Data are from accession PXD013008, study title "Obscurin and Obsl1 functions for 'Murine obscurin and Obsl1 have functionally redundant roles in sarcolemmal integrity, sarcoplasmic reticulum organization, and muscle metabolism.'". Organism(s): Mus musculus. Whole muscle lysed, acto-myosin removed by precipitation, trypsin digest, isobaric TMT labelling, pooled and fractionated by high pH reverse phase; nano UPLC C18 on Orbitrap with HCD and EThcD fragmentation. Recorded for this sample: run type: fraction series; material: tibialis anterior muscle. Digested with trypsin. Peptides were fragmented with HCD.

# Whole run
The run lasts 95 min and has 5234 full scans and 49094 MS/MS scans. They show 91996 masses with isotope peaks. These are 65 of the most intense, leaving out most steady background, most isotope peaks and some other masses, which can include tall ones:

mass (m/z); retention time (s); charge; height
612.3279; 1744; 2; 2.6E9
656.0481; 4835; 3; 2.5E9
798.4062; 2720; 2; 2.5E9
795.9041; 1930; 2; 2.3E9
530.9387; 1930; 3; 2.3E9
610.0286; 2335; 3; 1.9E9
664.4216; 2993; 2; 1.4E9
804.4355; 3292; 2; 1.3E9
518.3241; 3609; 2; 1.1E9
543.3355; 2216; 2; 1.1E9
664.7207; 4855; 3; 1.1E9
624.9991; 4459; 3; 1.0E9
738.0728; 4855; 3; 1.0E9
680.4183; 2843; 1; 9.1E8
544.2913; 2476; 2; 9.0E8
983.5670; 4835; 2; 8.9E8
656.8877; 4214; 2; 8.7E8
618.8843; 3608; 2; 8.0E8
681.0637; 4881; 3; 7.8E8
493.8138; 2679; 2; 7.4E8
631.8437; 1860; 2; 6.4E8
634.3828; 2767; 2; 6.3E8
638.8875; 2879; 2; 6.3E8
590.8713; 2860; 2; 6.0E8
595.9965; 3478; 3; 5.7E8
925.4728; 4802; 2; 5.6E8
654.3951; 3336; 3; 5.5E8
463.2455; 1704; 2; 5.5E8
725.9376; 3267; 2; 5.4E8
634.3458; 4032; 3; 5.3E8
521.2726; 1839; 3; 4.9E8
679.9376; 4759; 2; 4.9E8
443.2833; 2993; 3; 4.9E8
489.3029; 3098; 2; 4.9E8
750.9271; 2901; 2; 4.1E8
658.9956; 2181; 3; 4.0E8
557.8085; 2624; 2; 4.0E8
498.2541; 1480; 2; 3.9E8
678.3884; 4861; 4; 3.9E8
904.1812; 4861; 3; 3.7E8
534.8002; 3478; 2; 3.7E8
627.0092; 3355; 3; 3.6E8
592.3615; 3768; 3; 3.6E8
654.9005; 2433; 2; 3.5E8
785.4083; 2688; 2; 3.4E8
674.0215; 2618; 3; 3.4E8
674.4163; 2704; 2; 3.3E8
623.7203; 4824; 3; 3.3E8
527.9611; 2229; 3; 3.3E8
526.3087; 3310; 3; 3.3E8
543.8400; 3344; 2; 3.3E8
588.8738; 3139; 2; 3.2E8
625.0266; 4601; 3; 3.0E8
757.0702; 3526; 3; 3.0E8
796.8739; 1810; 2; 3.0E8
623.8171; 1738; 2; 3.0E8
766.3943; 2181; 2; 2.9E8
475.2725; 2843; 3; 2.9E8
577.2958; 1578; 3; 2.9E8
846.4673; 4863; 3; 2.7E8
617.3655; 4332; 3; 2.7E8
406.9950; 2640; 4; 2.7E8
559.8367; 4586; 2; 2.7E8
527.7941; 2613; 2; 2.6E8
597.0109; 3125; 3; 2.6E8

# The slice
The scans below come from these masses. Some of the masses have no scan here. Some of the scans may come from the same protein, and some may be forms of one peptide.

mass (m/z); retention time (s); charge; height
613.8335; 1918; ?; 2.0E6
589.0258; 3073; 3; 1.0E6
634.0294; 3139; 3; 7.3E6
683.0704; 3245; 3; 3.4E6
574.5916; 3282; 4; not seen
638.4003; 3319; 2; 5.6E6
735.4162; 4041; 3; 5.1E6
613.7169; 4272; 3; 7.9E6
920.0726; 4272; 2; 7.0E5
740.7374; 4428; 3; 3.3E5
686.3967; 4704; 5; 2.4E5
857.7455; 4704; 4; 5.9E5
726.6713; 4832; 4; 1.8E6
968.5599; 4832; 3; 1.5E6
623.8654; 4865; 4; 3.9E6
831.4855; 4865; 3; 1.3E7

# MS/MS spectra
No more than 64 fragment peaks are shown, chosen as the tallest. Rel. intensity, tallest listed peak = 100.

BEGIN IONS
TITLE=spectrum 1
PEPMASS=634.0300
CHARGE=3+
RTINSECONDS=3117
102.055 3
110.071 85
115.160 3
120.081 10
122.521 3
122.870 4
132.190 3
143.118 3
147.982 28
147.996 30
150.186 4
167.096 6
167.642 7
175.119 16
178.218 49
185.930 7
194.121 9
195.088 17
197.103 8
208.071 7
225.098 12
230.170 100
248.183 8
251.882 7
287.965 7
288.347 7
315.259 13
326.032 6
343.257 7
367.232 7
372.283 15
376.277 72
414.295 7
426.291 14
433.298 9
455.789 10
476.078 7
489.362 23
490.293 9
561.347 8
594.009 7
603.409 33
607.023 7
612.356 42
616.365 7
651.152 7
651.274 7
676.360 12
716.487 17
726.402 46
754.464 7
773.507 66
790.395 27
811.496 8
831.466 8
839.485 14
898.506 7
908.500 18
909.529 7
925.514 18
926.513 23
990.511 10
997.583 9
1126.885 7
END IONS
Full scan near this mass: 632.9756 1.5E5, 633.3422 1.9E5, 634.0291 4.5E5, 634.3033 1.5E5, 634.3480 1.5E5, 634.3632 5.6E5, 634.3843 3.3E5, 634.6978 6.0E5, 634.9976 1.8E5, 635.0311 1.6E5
Marked peaks: {"110.071": "immonium H", "230.170": "tag ion", "376.277": "y1", "426.291": "b2-CH4SO", "455.789": "y6^2", "489.362": "y2", "490.293": "b2", "603.409": "y3", "612.356": "b4-CH4SO", "676.360": "b4", "716.487": "y4", "726.402": "b5-CH4SO", "773.507": "y5", "790.395": "b5", "839.485": "b6-CH4SO", "926.513": "b7-CH4SO", "990.511": "b7", "997.583": "y7"}
Peptide call: (+229.16)-M(+15.99)IADNISHGLNLK(+229.16), probability 99%

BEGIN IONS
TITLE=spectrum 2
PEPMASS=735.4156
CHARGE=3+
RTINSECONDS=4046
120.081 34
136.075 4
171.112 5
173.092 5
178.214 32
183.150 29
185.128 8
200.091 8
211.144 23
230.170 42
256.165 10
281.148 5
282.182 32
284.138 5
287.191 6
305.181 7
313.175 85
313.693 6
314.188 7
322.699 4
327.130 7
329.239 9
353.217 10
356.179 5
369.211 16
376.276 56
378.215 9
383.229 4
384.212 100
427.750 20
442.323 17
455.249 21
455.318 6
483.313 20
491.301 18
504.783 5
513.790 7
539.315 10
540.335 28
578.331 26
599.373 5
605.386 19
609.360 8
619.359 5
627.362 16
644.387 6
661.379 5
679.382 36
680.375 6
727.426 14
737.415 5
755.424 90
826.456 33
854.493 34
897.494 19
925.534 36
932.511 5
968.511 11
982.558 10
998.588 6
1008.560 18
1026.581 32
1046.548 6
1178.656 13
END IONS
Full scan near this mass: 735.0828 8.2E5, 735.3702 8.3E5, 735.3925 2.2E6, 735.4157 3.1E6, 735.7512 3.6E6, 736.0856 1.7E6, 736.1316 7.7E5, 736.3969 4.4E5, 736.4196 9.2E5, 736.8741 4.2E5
Marked peaks: {"120.081": "immonium F", "171.112": "int(VA)", "173.092": "int(AT)", "183.150": "int(PL-CO)", "185.128": "int(LA)", "211.144": "int(PL)", "230.170": "tag ion", "256.165": "int(LAA)", "282.182": "int(PLA)", "287.191": "b1", "353.217": "int(PLAA)", "369.211": "int(VATP)", "376.276": "y1", "383.229": "int(ATPL)", "455.318": "a3", "483.313": "b3", "491.301": "y2", "540.335": "b4", "578.331": "y3", "599.373": "a5", "609.360": "b5-H2O", "627.362": "b5", "661.379": "y4-H2O", "679.382": "y4", "727.426": "a6", "737.415": "b6-H2O", "755.424": "b6", "826.456": "y5", "854.493": "b7", "897.494": "y6", "925.534": "b8", "968.511": "y7", "998.588": "a9", "1008.560": "b9-H2O", "1026.581": "b9", "1178.656": "y9"}
Peptide call: (+229.16)-GPVGSQVATPLAAFTSDK(+229.16), probability 99%

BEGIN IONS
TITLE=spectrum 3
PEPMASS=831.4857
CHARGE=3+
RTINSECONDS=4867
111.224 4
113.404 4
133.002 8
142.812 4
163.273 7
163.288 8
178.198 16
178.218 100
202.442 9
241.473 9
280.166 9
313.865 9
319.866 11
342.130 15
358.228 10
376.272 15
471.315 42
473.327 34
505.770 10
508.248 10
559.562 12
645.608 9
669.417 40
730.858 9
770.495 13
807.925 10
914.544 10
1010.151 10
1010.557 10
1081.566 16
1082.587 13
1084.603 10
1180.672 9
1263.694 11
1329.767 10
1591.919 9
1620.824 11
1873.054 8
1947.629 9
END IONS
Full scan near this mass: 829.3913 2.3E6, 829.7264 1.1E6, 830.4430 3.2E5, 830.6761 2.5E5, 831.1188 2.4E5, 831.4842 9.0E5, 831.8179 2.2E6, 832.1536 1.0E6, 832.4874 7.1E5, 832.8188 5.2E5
Marked peaks: {"342.130": "int(PED)", "358.228": "b1", "376.272": "y1", "471.315": "b2", "473.327": "y2", "669.417": "b4", "770.495": "y5", "914.544": "y7", "1081.566": "b8", "1263.694": "b10-H2O"}
Peptide call: (+229.16)-QIPTPEDAVTILAGSPLSPK(+229.16), probability 90%

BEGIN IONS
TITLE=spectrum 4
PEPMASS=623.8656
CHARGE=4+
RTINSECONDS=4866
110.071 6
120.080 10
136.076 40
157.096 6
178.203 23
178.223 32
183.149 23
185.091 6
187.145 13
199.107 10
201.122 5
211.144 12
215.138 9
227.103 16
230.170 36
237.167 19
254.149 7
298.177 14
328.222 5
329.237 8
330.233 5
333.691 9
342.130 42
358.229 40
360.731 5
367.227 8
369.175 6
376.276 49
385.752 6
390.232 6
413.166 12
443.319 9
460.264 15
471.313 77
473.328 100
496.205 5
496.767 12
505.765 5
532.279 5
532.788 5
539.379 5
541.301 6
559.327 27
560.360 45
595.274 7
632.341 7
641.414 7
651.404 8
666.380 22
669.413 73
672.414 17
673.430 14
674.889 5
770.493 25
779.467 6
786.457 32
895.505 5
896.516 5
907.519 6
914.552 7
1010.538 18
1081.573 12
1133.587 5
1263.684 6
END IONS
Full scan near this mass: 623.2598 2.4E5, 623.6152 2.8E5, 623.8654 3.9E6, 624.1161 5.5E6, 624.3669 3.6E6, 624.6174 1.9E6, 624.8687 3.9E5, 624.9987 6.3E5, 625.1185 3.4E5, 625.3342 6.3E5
The same neutral mass as scan 3, at another charge and at about the same time. Shared peaks include scan 3's b1, b2, b4, b8, y1, y2, y5 and y7.
Marked peaks: {"157.096": "int(SP-CO)", "183.149": "int(IP-CO)", "185.091": "int(SP)", "187.145": "int(TI-CO)", "199.107": "int(PT)", "201.122": "int(VT)", "211.144": "int(IP)", "215.138": "int(TI)", "227.103": "int(PE)", "230.170": "tag ion", "237.167": "y2^2", "298.177": "int(SPL)", "328.222": "y4-H2O^2", "330.233": "a1", "342.130": "int(PED)", "358.229": "b1", "376.276": "y1", "385.752": "y5^2", "413.166": "int(PEDA)", "443.319": "a2", "471.313": "b2", "473.328": "y2", "560.360": "y3", "641.414": "a4", "651.404": "b4-H2O", "669.413": "b4", "770.493": "y5", "895.505": "b6", "896.516": "b6+i", "914.552": "y7", "1010.538": "b7", "1081.573": "b8", "1263.684": "b10-H2O"}
Peptide call: (+229.16)-QIPTPEDAVTILAGSPLSPK(+229.16), probability 99%

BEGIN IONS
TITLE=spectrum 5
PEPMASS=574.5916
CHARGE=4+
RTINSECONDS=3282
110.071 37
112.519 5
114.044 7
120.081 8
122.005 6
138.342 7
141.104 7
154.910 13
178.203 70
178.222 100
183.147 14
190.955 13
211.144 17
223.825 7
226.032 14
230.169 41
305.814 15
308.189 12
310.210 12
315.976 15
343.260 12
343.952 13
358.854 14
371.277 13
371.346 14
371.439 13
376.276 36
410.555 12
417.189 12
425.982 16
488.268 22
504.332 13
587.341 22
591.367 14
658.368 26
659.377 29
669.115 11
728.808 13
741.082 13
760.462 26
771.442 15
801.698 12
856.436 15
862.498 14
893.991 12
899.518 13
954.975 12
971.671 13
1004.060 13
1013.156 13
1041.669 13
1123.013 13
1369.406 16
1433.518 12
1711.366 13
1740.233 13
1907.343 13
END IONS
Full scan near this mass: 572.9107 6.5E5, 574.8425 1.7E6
Marked peaks: {"230.169": "tag ion", "376.276": "y1", "488.268": "b3", "504.332": "y2", "587.341": "b4", "591.367": "y3", "658.368": "b5", "771.442": "b6", "899.518": "b7"}
Peptide call: (+229.16)-GSNVALQPLVTQVPASQK(+229.16), probability 90%

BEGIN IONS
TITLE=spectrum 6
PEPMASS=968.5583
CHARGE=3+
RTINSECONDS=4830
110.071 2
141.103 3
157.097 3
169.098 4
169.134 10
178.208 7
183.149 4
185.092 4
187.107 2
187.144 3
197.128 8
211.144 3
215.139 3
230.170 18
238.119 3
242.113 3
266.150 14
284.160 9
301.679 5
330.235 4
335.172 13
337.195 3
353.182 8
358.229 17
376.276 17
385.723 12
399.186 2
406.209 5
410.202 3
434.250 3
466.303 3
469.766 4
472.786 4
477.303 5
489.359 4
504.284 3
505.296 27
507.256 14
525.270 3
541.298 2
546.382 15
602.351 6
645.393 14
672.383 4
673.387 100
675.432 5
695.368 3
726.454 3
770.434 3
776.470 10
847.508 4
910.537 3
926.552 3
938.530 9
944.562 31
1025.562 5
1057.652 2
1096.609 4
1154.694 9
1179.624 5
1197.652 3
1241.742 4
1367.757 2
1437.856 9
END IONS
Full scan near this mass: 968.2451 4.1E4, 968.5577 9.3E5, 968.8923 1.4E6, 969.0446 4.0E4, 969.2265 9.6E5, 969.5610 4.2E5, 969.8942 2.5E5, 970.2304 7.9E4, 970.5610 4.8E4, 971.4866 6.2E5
Marked peaks: {"141.103": "int(PA-CO)", "157.097": "int(GV)", "169.098": "int(PA)", "169.134": "int(VP-CO)", "183.149": "int(PL-CO)", "185.092": "int(SP)", "187.107": "int(VS)", "187.144": "int(TL-CO)", "197.128": "int(VP)", "211.144": "int(PL)", "215.139": "int(TL)", "230.170": "tag ion", "266.150": "int(PAP)", "284.160": "int(PVS)", "330.235": "a1", "353.182": "int(PPAS)", "358.229": "b1", "376.276": "y1", "399.186": "int(PATE)", "472.786": "y7^2", "477.303": "a2", "489.359": "y2", "505.296": "b2", "525.270": "int(PPASAT)", "541.298": "int(PASATL)", "546.382": "y3", "602.351": "b3", "645.393": "a4", "673.387": "b4", "675.432": "y4", "770.434": "b5", "776.470": "y5", "847.508": "y6", "910.537": "a7", "926.552": "y7-H2O", "938.530": "b7", "944.562": "y7", "1025.562": "b8", "1057.652": "y8", "1096.609": "b9", "1154.694": "y9", "1179.624": "b10-H2O", "1197.652": "b10", "1241.742": "y10", "1367.757": "b12", "1437.856": "y12"}
Peptide call: (+229.16)-QFPAPPASATLGVPVSPLPATEGLK(+229.16), probability 99%

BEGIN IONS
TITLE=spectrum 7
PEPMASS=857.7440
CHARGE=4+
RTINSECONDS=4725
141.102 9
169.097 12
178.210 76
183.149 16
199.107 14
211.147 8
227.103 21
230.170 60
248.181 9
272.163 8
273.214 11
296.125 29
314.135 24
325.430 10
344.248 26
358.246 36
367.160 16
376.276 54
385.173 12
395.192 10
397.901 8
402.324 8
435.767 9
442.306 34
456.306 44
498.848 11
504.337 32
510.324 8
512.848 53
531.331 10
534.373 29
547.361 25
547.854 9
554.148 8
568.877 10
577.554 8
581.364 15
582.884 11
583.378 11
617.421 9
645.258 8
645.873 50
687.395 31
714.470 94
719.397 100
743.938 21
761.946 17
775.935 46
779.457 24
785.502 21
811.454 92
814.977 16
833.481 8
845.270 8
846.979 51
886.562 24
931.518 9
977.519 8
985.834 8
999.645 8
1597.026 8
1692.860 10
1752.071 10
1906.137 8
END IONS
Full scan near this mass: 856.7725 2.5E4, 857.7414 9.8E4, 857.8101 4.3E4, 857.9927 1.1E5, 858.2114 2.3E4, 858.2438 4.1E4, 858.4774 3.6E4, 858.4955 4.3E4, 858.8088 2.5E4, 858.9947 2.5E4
Marked peaks: {"141.102": "int(AP-CO)", "169.097": "int(AP)", "199.107": "int(PT)", "227.103": "int(PE)", "230.170": "tag ion", "272.163": "int(SAL)", "296.125": "int(PES-H2O)", "314.135": "int(PES)", "376.276": "y1", "385.173": "int(APES)", "395.192": "int(PAPE)", "504.337": "y2", "581.364": "b7^2", "583.378": "y9-H2O^2", "617.421": "y3", "645.873": "b8^2", "714.470": "y4", "719.397": "b9^2", "775.935": "b10^2", "785.502": "y5", "811.454": "b11^2", "846.979": "b12^2", "886.562": "y6", "999.645": "y7"}
Peptide call: (+229.16)-K(+229.16)GPTAFTEM(+15.99)LAAPAPESALAITAPIQK(+229.16), probability 99%

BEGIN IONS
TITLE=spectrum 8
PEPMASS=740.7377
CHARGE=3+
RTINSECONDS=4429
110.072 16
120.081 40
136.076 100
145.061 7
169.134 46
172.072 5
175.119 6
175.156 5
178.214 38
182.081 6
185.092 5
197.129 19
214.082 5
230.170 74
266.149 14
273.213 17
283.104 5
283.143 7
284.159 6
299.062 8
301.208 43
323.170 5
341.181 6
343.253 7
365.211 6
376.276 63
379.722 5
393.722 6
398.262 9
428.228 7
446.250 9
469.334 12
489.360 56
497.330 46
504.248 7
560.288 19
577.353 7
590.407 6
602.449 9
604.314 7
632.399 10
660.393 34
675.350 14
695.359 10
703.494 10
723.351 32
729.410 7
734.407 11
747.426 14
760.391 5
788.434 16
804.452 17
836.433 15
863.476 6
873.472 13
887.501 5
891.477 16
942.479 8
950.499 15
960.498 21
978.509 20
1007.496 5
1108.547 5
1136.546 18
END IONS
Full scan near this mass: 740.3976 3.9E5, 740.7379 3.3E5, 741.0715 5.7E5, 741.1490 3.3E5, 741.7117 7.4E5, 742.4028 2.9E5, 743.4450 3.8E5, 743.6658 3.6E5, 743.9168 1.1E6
Marked peaks: {"120.081": "immonium F", "136.076": "immonium Y", "230.170": "tag ion", "376.276": "y1", "428.228": "b2-H2O", "446.250": "b2", "489.360": "y2", "560.288": "b3", "602.449": "y3", "695.359": "a4", "703.494": "y4", "723.351": "b4", "836.433": "b5", "1007.496": "b7", "1108.547": "a8", "1136.546": "b8"}
Peptide call: (+229.16)-TDNYINGEYFATIIK(+229.16), probability 99%

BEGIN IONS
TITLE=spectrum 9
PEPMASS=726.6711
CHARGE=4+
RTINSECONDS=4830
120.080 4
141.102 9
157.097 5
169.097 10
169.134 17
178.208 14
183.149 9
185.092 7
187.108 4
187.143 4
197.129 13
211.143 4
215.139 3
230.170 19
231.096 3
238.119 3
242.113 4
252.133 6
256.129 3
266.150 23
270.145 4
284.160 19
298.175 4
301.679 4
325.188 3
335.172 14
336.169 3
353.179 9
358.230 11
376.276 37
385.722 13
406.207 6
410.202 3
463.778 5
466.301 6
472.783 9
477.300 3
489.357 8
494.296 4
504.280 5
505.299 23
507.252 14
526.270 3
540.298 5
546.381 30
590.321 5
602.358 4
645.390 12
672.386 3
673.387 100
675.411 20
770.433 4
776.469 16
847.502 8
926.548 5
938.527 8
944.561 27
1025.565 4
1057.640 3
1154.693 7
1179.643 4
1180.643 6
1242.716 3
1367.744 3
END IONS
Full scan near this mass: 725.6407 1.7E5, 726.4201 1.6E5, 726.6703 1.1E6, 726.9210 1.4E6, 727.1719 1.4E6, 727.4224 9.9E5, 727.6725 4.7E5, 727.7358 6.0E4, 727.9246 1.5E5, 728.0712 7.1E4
The same neutral mass as scan 6, in a different charge state and at about the same time. Recurring here: that scan's y2, y3, y5, y6, y7, y7^2, y8 and y9.
Marked peaks: {"120.080": "immonium F", "141.102": "int(PA-CO)", "157.097": "int(GV)", "169.097": "int(PA)", "169.134": "int(VP-CO)", "183.149": "int(PL-CO)", "185.092": "int(SP)", "187.108": "int(VS)", "187.143": "int(TL-CO)", "197.129": "int(VP)", "211.143": "int(PL)", "215.139": "int(TL)", "230.170": "tag ion", "231.096": "int(TE)", "238.119": "int(PAS-H2O)", "252.133": "int(PAT-H2O)", "256.129": "int(PAS)", "266.150": "int(PAP)", "270.145": "int(PAT)", "284.160": "int(PVS)", "298.175": "int(SPL)", "353.179": "int(PPAS)", "358.230": "b1", "376.276": "y1", "463.778": "y7-H2O^2", "472.783": "y7^2", "477.300": "a2", "489.357": "y2", "494.296": "int(PVSPL)", "505.299": "b2", "546.381": "y3", "602.358": "b3", "645.390": "a4", "673.387": "b4", "675.411": "y4", "770.433": "b5", "776.469": "y5", "847.502": "y6", "926.548": "y7-H2O", "938.527": "b7", "944.561": "y7", "1025.565": "b8", "1057.640": "y8", "1154.693": "y9", "1179.643": "b10-H2O", "1180.643": "b10-H2O+i", "1367.744": "b12"}
Peptide call: (+229.16)-QFPAPPASATLGVPVSPLPATEGLK(+229.16), probability 99%

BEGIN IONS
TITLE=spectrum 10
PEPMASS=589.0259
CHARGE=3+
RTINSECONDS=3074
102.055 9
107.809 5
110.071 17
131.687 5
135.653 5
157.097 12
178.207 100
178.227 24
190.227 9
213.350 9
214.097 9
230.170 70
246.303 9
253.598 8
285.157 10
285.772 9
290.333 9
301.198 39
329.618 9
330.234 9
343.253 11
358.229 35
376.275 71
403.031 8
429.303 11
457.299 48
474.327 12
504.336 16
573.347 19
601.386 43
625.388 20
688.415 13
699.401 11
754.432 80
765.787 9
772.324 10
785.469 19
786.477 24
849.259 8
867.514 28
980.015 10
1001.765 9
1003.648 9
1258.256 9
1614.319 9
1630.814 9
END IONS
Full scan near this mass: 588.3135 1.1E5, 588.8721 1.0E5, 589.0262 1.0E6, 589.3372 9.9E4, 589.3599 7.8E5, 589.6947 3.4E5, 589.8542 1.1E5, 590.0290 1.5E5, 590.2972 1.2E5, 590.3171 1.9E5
Marked peaks: {"102.055": "immonium E", "230.170": "tag ion", "301.198": "y3^2", "330.234": "a1", "358.229": "b1", "376.275": "y1", "429.303": "a2", "457.299": "b2", "504.336": "y2", "601.386": "y3", "625.388": "b4", "688.415": "y4", "754.432": "b5", "785.469": "y5", "867.514": "b6"}
Peptide call: (+229.16)-QVPAEILPSPQK(+229.16), probability 99%

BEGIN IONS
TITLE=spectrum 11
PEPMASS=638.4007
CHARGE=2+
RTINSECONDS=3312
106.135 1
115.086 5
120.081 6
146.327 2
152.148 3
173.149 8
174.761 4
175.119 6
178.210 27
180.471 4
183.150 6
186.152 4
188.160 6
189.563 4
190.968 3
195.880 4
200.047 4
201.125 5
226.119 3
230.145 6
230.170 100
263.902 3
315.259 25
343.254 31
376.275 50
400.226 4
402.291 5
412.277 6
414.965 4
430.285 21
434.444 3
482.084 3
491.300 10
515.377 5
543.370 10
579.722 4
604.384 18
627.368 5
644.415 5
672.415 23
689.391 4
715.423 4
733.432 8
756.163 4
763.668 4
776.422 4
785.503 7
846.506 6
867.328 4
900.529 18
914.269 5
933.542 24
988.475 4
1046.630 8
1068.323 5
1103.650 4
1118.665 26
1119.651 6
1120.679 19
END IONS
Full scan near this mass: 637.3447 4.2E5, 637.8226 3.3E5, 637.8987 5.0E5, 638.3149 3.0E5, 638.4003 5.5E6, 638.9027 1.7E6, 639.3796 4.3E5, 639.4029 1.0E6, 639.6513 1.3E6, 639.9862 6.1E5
Marked peaks: {"201.125": "int(SL)", "230.170": "tag ion", "315.259": "a1", "343.254": "b1", "376.275": "y1", "402.291": "a2", "412.277": "b2-H2O", "430.285": "b2", "491.300": "y2", "515.377": "a3", "543.370": "b3", "604.384": "y3", "644.415": "a4", "672.415": "b4", "715.423": "y4-H2O", "733.432": "y4", "785.503": "b5", "846.506": "y5", "900.529": "b6", "933.542": "y6"}
Peptide call: (+229.16)-ISLELDK(+229.16), probability 99%

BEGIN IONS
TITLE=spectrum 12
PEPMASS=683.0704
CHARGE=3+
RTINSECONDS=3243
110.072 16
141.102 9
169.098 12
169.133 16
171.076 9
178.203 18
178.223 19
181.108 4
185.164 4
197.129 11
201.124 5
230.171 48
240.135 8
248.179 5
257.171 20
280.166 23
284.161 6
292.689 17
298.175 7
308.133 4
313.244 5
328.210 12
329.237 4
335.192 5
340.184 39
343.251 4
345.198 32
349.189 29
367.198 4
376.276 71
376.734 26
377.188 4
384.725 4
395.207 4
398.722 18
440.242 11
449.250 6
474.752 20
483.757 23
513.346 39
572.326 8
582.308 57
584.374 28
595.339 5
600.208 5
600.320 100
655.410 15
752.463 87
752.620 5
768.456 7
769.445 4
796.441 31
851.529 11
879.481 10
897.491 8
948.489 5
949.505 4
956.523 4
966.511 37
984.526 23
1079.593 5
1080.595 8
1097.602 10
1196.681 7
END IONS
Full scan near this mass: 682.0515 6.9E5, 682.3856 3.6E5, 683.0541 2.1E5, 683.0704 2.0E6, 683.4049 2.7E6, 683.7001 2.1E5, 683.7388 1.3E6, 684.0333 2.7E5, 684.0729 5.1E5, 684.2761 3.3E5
Marked peaks: {"110.072": "immonium H", "141.102": "int(PA-CO)", "169.098": "int(PA)", "169.133": "int(PV-CO)", "197.129": "int(PV)", "201.124": "int(VT)", "230.171": "tag ion", "240.135": "int(PAA)", "257.171": "y2^2", "280.166": "int(PVT-H2O)", "284.161": "int(SPV)", "292.689": "y3^2", "298.175": "int(PVT)", "328.210": "y4^2", "345.198": "b1", "376.276": "y1", "376.734": "y5^2", "572.326": "a4", "582.308": "b4-H2O", "584.374": "y3", "600.320": "b4", "655.410": "y4", "752.463": "y5", "796.441": "b6", "851.529": "y6", "879.481": "b7-H2O", "897.491": "b7", "956.523": "a8", "966.511": "b8-H2O", "984.526": "b8", "1079.593": "b9-H2O", "1097.602": "b9", "1196.681": "b10"}
Peptide call: (+229.16)-DPASPVTSLVVPAAHK(+229.16), probability 99%

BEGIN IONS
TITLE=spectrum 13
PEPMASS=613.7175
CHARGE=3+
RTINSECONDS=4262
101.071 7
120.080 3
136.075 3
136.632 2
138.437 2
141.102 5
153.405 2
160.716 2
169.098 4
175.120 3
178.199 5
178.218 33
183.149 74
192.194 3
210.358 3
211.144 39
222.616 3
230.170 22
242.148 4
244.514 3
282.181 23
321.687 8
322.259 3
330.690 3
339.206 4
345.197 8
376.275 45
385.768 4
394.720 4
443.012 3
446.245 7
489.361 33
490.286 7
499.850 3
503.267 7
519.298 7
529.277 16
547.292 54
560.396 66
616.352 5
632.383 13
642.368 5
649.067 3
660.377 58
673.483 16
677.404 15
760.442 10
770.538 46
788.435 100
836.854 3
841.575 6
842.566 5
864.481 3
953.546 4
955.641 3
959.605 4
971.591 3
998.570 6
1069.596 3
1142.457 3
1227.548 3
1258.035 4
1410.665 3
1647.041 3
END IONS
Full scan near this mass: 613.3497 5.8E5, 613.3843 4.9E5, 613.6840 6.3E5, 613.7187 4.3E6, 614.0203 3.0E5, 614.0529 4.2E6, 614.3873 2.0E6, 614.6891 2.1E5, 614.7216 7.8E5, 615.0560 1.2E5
Marked peaks: {"101.071": "immonium Q", "141.102": "int(AP-CO)", "169.098": "int(AP)", "183.149": "int(PL-CO)", "211.144": "int(PL)", "230.170": "tag ion", "242.148": "int(LQ)", "282.181": "int(PLA)", "345.197": "b1", "376.275": "y1", "385.768": "y5^2", "446.245": "b2", "489.361": "y2", "519.298": "a3", "529.277": "b3-H2O", "547.292": "b3", "560.396": "y3", "632.383": "a4", "642.368": "b4-H2O", "660.377": "b4", "673.483": "y4", "760.442": "a5", "770.538": "y5", "788.435": "b5", "841.575": "y6", "998.570": "b7"}
Peptide call: (+229.16)-DTTLQPLAPIALK(+229.16), probability 99%

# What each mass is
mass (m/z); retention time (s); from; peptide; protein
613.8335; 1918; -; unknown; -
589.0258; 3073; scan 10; (+229.16)-QVPAEILPSPQK(+229.16); Naca
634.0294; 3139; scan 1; (+229.16)-M(+15.99)IADNISHGLNLK(+229.16); Ampd1
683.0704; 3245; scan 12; (+229.16)-DPASPVTSLVVPAAHK(+229.16); Naca
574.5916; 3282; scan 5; (+229.16)-GSNVALQPLVTQVPASQK(+229.16); Naca
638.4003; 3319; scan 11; (+229.16)-ISLELDK(+229.16); Dhrs7c
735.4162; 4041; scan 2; (+229.16)-GPVGSQVATPLAAFTSDK(+229.16); Naca
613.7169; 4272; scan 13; (+229.16)-DTTLQPLAPIALK(+229.16); Naca
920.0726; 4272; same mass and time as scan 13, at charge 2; (+229.16)-DTTLQPLAPIALK(+229.16); Naca
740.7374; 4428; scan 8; (+229.16)-TDNYINGEYFATIIK(+229.16); Ampd1
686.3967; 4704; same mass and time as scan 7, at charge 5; (+229.16)-K(+229.16)GPTAFTEM(+15.99)LAAPAPESALAITAPIQK(+229.16); Naca
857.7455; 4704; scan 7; (+229.16)-K(+229.16)GPTAFTEM(+15.99)LAAPAPESALAITAPIQK(+229.16); Naca
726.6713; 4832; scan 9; (+229.16)-QFPAPPASATLGVPVSPLPATEGLK(+229.16); Naca
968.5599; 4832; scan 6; (+229.16)-QFPAPPASATLGVPVSPLPATEGLK(+229.16); Naca
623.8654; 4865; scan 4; (+229.16)-QIPTPEDAVTILAGSPLSPK(+229.16); Naca
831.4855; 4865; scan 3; (+229.16)-QIPTPEDAVTILAGSPLSPK(+229.16); Naca

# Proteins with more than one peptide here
- Scans 1 and 8: 2 peptides of AMP deaminase 1 (Ampd1, Q3V1D3). These scans cover residues 392-406 and 585-597 of its 745 residues.
- Scans 2, 3, 4, 5, 6, 7, 9, 10, 12 and 13: 8 peptides of Nascent polypeptide-associated complex subunit alpha, muscle-specific form (Naca, P70670). These scans cover residues 377-394, 439-479, 505-517, 782-793, 1160-1179, 1780-1806 and 1872-1889 of its 2187 residues.